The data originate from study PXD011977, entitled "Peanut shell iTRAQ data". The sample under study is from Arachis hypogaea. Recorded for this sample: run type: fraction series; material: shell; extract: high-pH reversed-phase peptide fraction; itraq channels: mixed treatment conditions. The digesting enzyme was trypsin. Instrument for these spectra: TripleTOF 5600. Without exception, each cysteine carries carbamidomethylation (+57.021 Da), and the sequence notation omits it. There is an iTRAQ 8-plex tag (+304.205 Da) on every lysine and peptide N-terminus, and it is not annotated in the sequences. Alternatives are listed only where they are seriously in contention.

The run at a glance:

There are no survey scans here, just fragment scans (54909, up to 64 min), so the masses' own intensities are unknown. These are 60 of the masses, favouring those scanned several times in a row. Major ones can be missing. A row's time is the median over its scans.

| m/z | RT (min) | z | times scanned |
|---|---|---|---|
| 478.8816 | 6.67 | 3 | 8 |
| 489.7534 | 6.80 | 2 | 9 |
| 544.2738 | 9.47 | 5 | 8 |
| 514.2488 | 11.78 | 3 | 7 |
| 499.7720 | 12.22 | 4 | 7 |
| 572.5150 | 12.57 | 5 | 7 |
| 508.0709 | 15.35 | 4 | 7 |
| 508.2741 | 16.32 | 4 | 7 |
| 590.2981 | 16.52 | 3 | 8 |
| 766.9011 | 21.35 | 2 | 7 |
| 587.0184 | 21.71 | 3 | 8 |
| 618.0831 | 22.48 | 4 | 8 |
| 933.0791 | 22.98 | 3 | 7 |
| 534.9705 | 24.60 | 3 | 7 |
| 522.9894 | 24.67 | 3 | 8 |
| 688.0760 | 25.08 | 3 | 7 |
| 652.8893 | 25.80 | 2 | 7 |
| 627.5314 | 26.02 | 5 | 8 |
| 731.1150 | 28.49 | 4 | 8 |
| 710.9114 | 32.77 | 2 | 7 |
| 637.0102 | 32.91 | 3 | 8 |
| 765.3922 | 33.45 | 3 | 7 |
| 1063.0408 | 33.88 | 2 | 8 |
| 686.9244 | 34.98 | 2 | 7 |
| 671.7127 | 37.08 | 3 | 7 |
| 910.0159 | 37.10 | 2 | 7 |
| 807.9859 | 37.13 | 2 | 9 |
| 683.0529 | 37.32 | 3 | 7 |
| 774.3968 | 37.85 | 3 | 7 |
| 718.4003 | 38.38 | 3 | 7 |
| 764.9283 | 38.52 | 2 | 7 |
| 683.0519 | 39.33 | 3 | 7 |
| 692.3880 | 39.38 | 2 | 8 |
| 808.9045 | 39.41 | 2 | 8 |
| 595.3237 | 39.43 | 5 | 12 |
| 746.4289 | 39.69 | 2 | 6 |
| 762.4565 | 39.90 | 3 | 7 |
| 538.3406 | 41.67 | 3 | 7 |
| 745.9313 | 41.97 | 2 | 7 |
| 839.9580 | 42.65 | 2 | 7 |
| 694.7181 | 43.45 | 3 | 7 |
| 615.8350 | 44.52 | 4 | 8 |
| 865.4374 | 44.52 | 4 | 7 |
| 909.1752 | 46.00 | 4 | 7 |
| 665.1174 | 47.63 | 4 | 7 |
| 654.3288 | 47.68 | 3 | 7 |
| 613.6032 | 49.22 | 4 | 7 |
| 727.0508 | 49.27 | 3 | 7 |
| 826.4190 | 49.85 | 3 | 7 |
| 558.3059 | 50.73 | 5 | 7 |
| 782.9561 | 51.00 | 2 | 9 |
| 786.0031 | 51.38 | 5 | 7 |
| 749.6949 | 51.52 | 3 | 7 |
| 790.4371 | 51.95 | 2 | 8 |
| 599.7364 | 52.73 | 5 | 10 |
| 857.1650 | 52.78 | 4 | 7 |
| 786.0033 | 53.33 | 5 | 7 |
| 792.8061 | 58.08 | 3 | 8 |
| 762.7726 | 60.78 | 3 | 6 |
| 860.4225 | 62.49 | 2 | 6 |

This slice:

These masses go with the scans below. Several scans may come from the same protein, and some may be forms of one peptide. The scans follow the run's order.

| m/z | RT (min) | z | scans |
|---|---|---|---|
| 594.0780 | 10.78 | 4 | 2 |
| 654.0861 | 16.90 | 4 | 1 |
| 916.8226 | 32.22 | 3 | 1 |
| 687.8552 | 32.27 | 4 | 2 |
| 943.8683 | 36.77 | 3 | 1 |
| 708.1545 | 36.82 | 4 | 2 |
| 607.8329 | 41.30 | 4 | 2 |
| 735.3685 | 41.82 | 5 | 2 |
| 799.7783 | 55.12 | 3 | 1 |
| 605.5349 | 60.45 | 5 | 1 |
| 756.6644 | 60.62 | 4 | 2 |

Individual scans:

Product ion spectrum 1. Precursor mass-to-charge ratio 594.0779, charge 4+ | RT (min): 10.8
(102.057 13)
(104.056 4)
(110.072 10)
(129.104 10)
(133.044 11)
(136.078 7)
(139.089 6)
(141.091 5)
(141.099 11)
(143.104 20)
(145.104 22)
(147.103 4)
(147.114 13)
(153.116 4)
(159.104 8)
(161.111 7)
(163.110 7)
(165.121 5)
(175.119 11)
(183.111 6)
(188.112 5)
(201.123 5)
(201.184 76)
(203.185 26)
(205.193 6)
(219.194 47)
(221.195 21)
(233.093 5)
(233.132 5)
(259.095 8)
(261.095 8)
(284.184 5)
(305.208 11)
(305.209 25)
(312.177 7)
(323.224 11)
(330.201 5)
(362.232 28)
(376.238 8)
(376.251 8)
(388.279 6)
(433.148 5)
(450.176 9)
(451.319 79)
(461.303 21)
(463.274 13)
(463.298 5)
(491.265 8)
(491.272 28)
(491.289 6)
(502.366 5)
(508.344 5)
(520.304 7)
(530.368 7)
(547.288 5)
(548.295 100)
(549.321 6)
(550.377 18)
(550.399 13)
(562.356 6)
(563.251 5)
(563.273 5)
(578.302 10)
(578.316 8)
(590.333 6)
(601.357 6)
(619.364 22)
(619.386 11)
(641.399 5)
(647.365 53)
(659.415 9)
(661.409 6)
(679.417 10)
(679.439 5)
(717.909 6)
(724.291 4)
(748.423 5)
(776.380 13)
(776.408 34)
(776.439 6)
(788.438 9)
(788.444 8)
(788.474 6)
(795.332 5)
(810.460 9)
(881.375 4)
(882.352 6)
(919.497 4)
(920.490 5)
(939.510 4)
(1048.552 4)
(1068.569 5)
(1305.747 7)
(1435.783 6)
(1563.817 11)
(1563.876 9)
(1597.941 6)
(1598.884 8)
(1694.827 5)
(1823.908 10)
Top hit: GEGVEPKEEMEVK, 99%
Fragment assignments: 305.209 -> intact tag, 362.232 -> b1, 451.319 -> y1, 463.274 -> a2, 491.272 -> b2, 520.304 -> a3, 548.295 -> b3, 550.377 -> y2, 647.365 -> b4, 661.409 -> y3-H2O, 679.439 -> y3, 717.909 -> b8^2+, 776.408 -> b5, 788.444 -> internal-EPKE, 810.460 -> y4, 939.510 -> y5, 1068.569 -> y6, 1305.747 -> b7, 1563.876 -> b9, 1823.908 -> b11

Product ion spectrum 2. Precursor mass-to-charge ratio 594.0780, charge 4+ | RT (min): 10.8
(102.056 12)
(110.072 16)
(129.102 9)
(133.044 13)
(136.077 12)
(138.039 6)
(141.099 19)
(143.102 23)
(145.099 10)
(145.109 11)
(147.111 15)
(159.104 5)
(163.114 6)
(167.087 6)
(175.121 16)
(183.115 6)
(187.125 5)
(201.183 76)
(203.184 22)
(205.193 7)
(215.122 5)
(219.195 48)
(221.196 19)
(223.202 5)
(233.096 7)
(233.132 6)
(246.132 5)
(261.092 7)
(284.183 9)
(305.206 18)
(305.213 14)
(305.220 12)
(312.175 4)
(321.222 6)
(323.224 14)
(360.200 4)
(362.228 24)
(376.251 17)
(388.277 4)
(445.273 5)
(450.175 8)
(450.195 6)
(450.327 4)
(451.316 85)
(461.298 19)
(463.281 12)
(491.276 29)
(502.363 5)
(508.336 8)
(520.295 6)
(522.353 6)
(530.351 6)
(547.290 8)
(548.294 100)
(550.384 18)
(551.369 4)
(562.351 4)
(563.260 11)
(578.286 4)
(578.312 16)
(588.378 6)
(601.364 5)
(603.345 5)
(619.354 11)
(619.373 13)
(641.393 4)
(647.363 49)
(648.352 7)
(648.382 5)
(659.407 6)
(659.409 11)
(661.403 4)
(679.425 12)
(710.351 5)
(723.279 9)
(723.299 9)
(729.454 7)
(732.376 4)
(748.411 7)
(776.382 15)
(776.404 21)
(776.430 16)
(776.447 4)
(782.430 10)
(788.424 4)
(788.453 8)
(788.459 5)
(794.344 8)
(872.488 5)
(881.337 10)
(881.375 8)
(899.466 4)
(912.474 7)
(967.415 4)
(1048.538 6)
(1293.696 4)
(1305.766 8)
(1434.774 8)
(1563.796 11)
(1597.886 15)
Same precursor as scan 1 and at about the same time. Recurring here: scan 1's b2, b3, b4, b5, b7, y1, y2 and y3.
Top hit: GEGVEPKEEMEVK, 99%
Fragment assignments: 102.056 -> imm E, 305.213 -> intact tag, 362.228 -> b1, 451.316 -> y1, 463.281 -> a2, 491.276 -> b2, 520.295 -> a3, 548.294 -> b3, 550.384 -> y2, 647.363 -> b4, 661.403 -> y3-H2O, 679.425 -> y3, 748.411 -> a5, 776.404 -> b5, 782.430 -> b9^2+, 912.474 -> b11^2+, 1305.766 -> b7, 1434.774 -> b8, 1597.886 -> y8

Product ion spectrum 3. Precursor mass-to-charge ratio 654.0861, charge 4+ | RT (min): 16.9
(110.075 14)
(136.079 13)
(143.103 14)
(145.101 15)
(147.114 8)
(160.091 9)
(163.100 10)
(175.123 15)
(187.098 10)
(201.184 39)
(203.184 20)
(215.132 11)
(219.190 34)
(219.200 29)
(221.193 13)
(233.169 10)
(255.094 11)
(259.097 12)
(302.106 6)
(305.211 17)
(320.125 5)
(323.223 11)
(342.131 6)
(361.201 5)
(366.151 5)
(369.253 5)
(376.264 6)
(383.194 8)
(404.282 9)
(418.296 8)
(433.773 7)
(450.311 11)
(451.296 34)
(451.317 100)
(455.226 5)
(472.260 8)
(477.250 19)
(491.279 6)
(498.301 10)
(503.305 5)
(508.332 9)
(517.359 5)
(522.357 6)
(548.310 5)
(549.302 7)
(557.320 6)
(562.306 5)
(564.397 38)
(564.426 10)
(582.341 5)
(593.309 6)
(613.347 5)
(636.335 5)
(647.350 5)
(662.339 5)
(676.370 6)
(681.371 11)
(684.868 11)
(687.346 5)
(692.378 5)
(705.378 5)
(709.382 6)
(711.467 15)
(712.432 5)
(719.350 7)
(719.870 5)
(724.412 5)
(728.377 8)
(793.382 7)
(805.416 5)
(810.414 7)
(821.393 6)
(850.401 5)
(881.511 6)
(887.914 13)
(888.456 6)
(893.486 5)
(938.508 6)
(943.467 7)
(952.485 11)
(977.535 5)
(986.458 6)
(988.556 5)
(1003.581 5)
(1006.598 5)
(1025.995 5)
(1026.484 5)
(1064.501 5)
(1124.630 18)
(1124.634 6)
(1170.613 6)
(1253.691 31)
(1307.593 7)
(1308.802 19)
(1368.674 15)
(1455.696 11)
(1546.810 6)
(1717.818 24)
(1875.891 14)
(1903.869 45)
Top hit: KEEEENSFDGEFIK, 90%
Fragment assignments: 305.211 -> intact tag, 451.317 -> y1, 498.301 -> b3^2+, 564.397 -> y2, 711.467 -> y3, 1124.634 -> b4, 1253.691 -> b5

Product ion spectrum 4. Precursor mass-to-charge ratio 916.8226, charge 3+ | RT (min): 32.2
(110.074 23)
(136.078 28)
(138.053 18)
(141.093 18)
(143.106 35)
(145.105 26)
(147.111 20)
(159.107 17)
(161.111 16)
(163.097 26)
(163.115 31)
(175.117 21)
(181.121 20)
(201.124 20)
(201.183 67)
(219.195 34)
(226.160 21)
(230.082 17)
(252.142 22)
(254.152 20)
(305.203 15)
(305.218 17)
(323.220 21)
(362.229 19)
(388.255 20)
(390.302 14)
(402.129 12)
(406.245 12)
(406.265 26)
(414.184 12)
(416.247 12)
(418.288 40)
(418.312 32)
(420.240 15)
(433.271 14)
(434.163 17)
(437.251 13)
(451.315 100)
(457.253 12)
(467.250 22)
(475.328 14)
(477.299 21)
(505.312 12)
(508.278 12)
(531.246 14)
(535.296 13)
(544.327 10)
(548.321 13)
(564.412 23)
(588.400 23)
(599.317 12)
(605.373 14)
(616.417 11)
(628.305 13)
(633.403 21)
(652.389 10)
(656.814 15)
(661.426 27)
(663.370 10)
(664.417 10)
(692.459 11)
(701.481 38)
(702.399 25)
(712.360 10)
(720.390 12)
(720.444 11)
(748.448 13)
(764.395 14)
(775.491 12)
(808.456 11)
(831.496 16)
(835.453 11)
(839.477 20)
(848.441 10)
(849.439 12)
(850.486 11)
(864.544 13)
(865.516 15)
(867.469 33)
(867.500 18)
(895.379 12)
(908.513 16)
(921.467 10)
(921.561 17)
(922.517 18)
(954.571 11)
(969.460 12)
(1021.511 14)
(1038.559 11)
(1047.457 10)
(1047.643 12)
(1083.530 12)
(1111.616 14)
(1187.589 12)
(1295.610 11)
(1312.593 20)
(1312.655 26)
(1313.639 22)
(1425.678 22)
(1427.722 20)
Top hit: ISQSFSENDLLVGTNM[Oxidation]QLK, 90%
Fragment assignments: 226.160 -> y1^2+, 390.302 -> a1, 451.315 -> y1, 564.412 -> y2, 633.403 -> b3, 692.459 -> y3, 702.399 -> b4-H2O, 867.500 -> b5, 1111.616 -> y7, 1295.610 -> b9-NH3, 1312.655 -> b9

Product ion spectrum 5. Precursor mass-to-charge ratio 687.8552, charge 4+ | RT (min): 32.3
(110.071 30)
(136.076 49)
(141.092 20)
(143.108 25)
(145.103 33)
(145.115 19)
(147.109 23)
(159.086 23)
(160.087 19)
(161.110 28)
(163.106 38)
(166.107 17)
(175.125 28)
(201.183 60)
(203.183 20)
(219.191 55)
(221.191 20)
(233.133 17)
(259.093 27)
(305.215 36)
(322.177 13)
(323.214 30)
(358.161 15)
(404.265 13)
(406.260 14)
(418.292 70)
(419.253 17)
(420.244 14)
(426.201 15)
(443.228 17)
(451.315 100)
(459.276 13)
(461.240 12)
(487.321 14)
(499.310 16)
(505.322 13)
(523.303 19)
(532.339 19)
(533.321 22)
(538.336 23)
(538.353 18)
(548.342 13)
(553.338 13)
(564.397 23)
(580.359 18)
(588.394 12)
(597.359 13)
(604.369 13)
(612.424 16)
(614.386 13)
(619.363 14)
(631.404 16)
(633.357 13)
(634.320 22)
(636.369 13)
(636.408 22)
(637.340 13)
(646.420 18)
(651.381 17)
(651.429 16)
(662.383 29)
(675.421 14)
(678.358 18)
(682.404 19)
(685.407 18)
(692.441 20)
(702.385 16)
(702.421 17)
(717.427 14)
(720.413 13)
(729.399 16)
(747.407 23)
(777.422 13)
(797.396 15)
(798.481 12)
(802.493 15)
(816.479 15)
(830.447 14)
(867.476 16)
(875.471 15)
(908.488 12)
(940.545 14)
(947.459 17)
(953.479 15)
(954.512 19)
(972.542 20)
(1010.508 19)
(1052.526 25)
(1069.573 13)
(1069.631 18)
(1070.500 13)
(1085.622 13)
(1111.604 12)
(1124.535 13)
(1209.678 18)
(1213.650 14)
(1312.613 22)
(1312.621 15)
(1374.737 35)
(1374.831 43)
Top hit: ISQSFSENDLLVGTNM[Oxidation]QLK, 90%
Fragment assignments: 418.292 -> b1, 420.244 -> y4^2+, 451.315 -> y1, 487.321 -> b2-H2O, 505.322 -> b2, 564.397 -> y2, 662.383 -> y9^2+, 675.421 -> y3-NH3, 692.441 -> y3, 720.413 -> b4, 867.476 -> b5, 954.512 -> b6, 1111.604 -> y7, 1312.621 -> b9

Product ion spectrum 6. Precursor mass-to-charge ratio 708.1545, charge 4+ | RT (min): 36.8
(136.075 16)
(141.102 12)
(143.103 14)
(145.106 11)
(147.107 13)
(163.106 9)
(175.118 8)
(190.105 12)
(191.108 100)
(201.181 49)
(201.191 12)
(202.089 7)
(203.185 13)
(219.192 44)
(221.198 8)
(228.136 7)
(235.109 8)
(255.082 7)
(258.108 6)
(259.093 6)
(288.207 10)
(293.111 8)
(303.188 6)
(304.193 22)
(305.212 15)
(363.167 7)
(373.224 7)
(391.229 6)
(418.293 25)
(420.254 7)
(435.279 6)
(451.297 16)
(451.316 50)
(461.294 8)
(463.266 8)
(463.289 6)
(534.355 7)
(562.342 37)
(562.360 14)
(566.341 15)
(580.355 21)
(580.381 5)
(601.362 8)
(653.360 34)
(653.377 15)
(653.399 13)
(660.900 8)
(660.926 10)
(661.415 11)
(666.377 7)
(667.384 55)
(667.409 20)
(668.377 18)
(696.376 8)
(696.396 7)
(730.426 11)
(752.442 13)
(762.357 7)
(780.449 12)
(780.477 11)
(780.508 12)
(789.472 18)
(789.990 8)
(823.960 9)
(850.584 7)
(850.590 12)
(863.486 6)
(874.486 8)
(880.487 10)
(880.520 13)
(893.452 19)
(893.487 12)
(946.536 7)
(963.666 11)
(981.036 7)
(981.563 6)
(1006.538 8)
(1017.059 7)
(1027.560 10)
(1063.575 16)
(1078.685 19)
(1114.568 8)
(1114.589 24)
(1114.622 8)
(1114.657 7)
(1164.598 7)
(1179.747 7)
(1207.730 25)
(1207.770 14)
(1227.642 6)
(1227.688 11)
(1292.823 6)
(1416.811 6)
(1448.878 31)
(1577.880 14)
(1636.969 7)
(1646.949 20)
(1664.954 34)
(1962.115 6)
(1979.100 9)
Top hit: IKIDELQESLNSAISEK, 99%
Fragment assignments: 305.212 -> intact tag, 418.293 -> b1, 451.316 -> y1, 562.342 -> y2-H2O, 580.355 -> y2, 660.926 -> b6^2+, 661.415 -> internal-KID, 667.384 -> y3, 780.449 -> b8-H2O^2+, 780.477 -> y4, 789.472 -> b8^2+, 823.960 -> b9-H2O^2+, 850.590 -> b2, 880.520 -> b10-H2O^2+, 946.536 -> b11^2+, 963.666 -> b3, 981.036 -> b12-H2O^2+, 981.563 -> b12-NH3^2+, 1017.059 -> b13-NH3^2+, 1078.685 -> b4, 1179.747 -> a5, 1207.770 -> b5, 1448.878 -> b7, 1636.969 -> a9, 1646.949 -> b9-H2O, 1664.954 -> b9, 1962.115 -> b12-NH3, 1979.100 -> b12

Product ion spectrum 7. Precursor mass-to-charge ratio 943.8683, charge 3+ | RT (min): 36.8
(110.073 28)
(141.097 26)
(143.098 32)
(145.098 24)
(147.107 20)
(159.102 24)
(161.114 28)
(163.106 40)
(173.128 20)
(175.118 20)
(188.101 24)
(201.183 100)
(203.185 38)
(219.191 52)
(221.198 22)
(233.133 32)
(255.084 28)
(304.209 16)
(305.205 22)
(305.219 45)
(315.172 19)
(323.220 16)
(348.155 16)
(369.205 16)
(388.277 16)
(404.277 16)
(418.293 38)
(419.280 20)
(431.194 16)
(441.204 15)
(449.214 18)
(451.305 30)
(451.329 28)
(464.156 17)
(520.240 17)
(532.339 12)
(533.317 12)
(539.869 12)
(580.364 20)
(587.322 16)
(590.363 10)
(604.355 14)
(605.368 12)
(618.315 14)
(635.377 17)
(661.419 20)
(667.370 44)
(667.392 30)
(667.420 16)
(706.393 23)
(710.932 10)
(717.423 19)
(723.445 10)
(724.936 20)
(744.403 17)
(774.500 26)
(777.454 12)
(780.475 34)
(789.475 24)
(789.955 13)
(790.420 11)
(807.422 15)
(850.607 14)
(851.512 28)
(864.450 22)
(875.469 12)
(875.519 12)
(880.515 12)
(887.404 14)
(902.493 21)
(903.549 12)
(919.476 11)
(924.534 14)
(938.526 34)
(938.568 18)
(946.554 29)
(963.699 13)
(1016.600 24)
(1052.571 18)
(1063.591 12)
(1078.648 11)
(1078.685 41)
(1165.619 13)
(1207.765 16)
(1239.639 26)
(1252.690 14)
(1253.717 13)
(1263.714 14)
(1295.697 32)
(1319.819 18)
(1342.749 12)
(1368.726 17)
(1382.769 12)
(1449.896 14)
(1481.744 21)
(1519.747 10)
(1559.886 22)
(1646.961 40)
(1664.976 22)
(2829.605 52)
The same neutral mass as scan 6, at another charge and at about the same time. The peaks in common include scan 6's b2, b5, b8^2+, b9, b11^2+, y2, y3 and y4.
Top hit: IKIDELQESLNSAISEK, 99%
Fragment assignments: 418.293 -> b1, 580.364 -> y2, 667.392 -> y3, 724.936 -> b7^2+, 780.475 -> y4, 789.475 -> b8^2+, 850.607 -> b2, 851.512 -> y5, 880.515 -> b10-H2O^2+, 946.554 -> b11^2+, 963.699 -> b3, 1016.600 -> b13-H2O^2+, 1052.571 -> y7, 1207.765 -> b5, 1252.690 -> y9, 1646.961 -> b9-H2O, 1664.976 -> b9

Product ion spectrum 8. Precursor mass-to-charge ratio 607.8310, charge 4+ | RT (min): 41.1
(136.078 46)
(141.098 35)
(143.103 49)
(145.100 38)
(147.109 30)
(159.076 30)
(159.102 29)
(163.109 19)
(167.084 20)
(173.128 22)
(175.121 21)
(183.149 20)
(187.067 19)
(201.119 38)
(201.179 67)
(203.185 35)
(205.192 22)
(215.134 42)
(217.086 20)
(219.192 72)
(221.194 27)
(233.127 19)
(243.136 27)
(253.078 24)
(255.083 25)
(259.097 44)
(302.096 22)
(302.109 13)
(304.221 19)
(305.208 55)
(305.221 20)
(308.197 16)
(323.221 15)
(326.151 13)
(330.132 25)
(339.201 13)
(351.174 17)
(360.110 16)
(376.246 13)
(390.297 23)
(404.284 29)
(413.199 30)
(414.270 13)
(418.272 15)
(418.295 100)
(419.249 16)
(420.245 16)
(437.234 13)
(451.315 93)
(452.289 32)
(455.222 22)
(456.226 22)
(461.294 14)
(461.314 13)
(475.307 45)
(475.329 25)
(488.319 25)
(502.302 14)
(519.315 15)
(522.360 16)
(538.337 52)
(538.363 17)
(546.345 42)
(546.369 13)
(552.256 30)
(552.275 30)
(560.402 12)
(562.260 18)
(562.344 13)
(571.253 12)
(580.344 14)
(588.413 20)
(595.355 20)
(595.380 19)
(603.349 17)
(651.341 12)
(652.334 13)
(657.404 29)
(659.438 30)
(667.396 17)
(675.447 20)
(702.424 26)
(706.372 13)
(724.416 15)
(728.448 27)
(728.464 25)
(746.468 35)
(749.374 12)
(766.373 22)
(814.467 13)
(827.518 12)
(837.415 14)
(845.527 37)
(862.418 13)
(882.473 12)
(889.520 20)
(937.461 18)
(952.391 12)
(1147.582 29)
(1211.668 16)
Top hit: LQLSVLEEAMQSQESK, 99%
Fragment assignments: 305.208 -> intact tag, 390.297 -> a1, 418.295 -> b1, 451.315 -> y1, 538.337 -> y2, 546.345 -> b2, 659.438 -> b3, 667.396 -> y3, 728.464 -> b4-H2O, 746.468 -> b4, 827.518 -> b5-H2O, 845.527 -> b5, 882.473 -> y5

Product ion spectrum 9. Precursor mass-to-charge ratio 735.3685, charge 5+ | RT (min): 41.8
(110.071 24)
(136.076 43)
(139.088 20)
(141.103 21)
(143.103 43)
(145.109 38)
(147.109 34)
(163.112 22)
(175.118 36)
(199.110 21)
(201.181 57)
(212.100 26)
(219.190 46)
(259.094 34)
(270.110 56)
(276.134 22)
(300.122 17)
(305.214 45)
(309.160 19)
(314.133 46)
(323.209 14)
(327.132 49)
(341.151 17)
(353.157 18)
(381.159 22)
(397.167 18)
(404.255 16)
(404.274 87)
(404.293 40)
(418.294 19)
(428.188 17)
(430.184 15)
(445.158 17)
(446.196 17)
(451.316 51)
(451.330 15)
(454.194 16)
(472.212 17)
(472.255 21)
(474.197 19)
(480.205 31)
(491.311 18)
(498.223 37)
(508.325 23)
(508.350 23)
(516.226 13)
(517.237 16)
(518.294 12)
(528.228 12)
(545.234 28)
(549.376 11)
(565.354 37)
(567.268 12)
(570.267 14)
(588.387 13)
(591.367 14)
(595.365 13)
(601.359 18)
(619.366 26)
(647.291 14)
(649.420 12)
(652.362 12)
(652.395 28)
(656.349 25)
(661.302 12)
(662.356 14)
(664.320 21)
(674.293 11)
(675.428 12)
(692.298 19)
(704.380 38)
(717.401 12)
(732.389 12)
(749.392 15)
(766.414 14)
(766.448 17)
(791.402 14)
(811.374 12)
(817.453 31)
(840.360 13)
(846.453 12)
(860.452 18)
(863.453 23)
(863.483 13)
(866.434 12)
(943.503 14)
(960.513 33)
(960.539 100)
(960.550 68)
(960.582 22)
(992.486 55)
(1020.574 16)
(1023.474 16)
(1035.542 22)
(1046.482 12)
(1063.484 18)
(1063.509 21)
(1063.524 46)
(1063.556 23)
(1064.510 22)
Top hit: VSQNGSNAPGDGFAFFIAPTDTTIPPNSGGK, 90%
Fragment assignments: 276.134 -> internal-GFA, 314.133 -> internal-PTD, 404.274 -> b1, 451.316 -> y1, 472.255 -> y7-NH3^2+, 474.197 -> internal-PGDGF, 491.311 -> b2, 508.350 -> y2, 516.226 -> internal-PTDTT, 545.234 -> internal-PGDGFA, 565.354 -> y3, 591.367 -> a3, 601.359 -> b3-H2O, 619.366 -> b3, 652.395 -> y4, 749.392 -> y5-NH3, 766.448 -> y5, 846.453 -> y6-NH3, 860.452 -> b6-NH3, 863.483 -> y6, 943.503 -> y7-NH3, 960.513 -> y16^2+, 960.539 -> y7

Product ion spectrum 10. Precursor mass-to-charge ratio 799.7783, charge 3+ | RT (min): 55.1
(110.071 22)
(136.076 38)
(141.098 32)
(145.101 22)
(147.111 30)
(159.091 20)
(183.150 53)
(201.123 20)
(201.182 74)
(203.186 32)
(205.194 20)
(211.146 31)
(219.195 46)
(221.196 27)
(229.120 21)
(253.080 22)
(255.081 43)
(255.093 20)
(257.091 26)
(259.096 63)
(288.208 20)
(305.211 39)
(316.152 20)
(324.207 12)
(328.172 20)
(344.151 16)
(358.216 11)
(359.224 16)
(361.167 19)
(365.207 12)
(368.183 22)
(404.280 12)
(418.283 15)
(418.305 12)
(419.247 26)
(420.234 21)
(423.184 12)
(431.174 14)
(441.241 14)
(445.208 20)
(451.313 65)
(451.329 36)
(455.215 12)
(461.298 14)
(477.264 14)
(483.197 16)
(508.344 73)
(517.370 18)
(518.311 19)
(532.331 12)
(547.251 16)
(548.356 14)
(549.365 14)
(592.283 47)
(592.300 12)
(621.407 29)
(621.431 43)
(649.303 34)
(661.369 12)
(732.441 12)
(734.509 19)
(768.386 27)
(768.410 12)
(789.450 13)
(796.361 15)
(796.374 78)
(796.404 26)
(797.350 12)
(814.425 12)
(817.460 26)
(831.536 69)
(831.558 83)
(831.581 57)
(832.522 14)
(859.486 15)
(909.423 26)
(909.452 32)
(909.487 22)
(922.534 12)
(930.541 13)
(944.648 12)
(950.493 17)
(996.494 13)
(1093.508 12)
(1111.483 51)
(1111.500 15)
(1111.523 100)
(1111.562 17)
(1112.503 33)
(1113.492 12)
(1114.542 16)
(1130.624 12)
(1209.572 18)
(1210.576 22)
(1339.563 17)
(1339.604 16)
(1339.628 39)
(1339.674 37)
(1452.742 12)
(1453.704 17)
Top hit: unknown

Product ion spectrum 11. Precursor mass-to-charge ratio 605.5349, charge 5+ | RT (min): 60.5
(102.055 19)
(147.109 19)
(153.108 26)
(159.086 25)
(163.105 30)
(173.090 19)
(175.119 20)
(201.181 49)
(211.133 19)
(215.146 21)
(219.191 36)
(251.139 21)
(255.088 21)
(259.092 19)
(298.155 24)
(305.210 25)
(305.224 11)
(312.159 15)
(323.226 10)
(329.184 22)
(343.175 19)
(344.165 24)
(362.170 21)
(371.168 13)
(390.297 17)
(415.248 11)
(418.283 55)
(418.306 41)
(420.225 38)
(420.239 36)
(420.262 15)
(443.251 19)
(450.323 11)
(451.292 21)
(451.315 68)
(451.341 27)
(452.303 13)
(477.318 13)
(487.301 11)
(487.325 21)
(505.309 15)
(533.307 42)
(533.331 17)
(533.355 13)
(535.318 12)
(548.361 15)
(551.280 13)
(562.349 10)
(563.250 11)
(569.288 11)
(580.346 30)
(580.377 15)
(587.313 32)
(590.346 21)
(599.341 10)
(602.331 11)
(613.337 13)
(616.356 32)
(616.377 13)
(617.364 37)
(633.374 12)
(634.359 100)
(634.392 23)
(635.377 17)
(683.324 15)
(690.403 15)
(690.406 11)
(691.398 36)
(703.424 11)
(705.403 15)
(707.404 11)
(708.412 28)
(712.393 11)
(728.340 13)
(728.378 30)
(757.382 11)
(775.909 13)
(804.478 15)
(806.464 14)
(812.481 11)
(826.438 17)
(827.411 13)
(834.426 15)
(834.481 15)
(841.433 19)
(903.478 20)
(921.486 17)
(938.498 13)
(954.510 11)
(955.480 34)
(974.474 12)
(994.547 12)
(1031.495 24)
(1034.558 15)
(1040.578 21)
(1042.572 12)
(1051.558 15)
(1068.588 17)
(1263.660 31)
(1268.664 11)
Top hit: LSEAESLLEIVRDDLNLTQEK, 90%
Fragment assignments: 102.055 -> imm E, 305.210 -> intact tag, 390.297 -> a1, 451.315 -> y1, 562.349 -> y2-H2O, 616.356 -> b3-H2O, 634.359 -> b3, 690.406 -> y3-H2O, 705.403 -> b4, 708.412 -> y3, 921.486 -> b6, 994.547 -> b15^2+, 1034.558 -> b7, 1051.558 -> b16^2+

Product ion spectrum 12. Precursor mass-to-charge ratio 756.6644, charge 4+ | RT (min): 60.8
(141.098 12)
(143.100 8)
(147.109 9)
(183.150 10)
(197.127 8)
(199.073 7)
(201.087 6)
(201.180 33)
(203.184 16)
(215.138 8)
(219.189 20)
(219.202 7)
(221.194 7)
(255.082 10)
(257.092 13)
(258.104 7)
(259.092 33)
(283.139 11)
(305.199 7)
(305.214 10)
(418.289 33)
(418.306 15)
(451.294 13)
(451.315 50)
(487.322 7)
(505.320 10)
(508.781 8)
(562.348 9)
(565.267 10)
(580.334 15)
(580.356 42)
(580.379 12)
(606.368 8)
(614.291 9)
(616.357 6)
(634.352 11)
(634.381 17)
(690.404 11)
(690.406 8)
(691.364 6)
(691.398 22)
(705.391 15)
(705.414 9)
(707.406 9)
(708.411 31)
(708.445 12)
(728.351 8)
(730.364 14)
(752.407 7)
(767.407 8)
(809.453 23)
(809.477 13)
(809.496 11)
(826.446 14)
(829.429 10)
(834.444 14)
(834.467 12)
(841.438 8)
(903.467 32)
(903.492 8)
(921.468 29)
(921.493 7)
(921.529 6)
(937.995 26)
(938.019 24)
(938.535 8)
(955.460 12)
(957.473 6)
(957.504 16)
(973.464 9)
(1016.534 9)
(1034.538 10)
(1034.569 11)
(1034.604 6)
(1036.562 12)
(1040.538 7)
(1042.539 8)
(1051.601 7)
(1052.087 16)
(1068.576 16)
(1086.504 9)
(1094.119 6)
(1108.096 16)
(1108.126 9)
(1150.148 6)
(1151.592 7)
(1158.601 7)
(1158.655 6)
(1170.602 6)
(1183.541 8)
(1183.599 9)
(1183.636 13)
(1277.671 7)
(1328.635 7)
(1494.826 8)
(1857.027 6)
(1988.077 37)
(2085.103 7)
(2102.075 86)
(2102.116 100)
The same neutral mass as scan 11, at another charge and at about the same time. Recurring here: that scan's b4, b6, b7, y1 and y3.
Top hit: LSEAESLLEIVRDDLNLTQEK, 99%
Fragment assignments: 197.127 -> internal-LT-H2O, 201.087 -> internal-EA, 215.138 -> internal-LT, 418.289 -> b1, 451.315 -> y1, 487.322 -> b2-H2O, 505.320 -> b2, 562.348 -> y2-H2O, 580.356 -> y2, 606.368 -> a3, 616.357 -> b3-H2O, 634.381 -> b3, 690.406 -> y3-H2O, 691.398 -> y3-NH3, 705.414 -> b4, 708.411 -> y3, 752.407 -> parent-NH3^4+, 809.453 -> y11-NH3^2+, 809.477 -> y4, 834.444 -> b5, 903.467 -> b6-H2O, 921.493 -> b6, 937.995 -> b14^2+, 1016.534 -> b7-H2O, 1034.569 -> b7, 1042.539 -> b16-H2O^2+, 1052.087 -> y15^2+, 1108.096 -> b17^2+, 1158.655 -> b18^2+, 1857.027 -> b14-H2O, 1988.077 -> b15, 2085.103 -> b16-NH3, 2102.116 -> b16

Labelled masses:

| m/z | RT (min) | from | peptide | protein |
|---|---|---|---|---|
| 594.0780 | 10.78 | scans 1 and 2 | GEGVEPKEEMEVK | WIT1/2 N-terminal helical bundle domain-containing protein (A0A445E2K3) |
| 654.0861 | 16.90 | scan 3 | KEEEENSFDGEFIK | WIT1/2 N-terminal helical bundle domain-containing protein (A0A445E2K3) |
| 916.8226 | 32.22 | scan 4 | ISQSFSENDLLVGTNM[Oxidation]QLK | WIT1/2 N-terminal helical bundle domain-containing protein (A0A445E2K3) |
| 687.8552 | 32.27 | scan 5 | ISQSFSENDLLVGTNM[Oxidation]QLK | WIT1/2 N-terminal helical bundle domain-containing protein (A0A445E2K3) |
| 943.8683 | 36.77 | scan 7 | IKIDELQESLNSAISEK | WIT1/2 N-terminal helical bundle domain-containing protein (A0A445E2K3) |
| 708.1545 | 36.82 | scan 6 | IKIDELQESLNSAISEK | WIT1/2 N-terminal helical bundle domain-containing protein (A0A445E2K3) |
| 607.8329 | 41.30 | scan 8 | LQLSVLEEAMQSQESK | a variant or close relative of WIT1/2 N-terminal helical bundle domain-containing protein (A0A445E2K3) |
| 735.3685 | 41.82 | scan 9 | VSQNGSNAPGDGFAFFIAPTDTTIPPNSGGK | Legume lectin domain-containing protein (A0A445CGD5) |
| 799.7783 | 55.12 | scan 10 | not assigned | - |
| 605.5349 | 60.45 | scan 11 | LSEAESLLEIVRDDLNLTQEK | WIT1/2 N-terminal helical bundle domain-containing protein (A0A445E2K3) |
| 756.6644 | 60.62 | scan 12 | LSEAESLLEIVRDDLNLTQEK | WIT1/2 N-terminal helical bundle domain-containing protein (A0A445E2K3) |

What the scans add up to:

- Scans 1, 2, 3, 4, 5, 6, 7, 8, 11 and 12: 6 peptides of WIT1/2 N-terminal helical bundle domain-containing protein (Ahy_A03g016214, A0A445E2K3) or of its close relatives.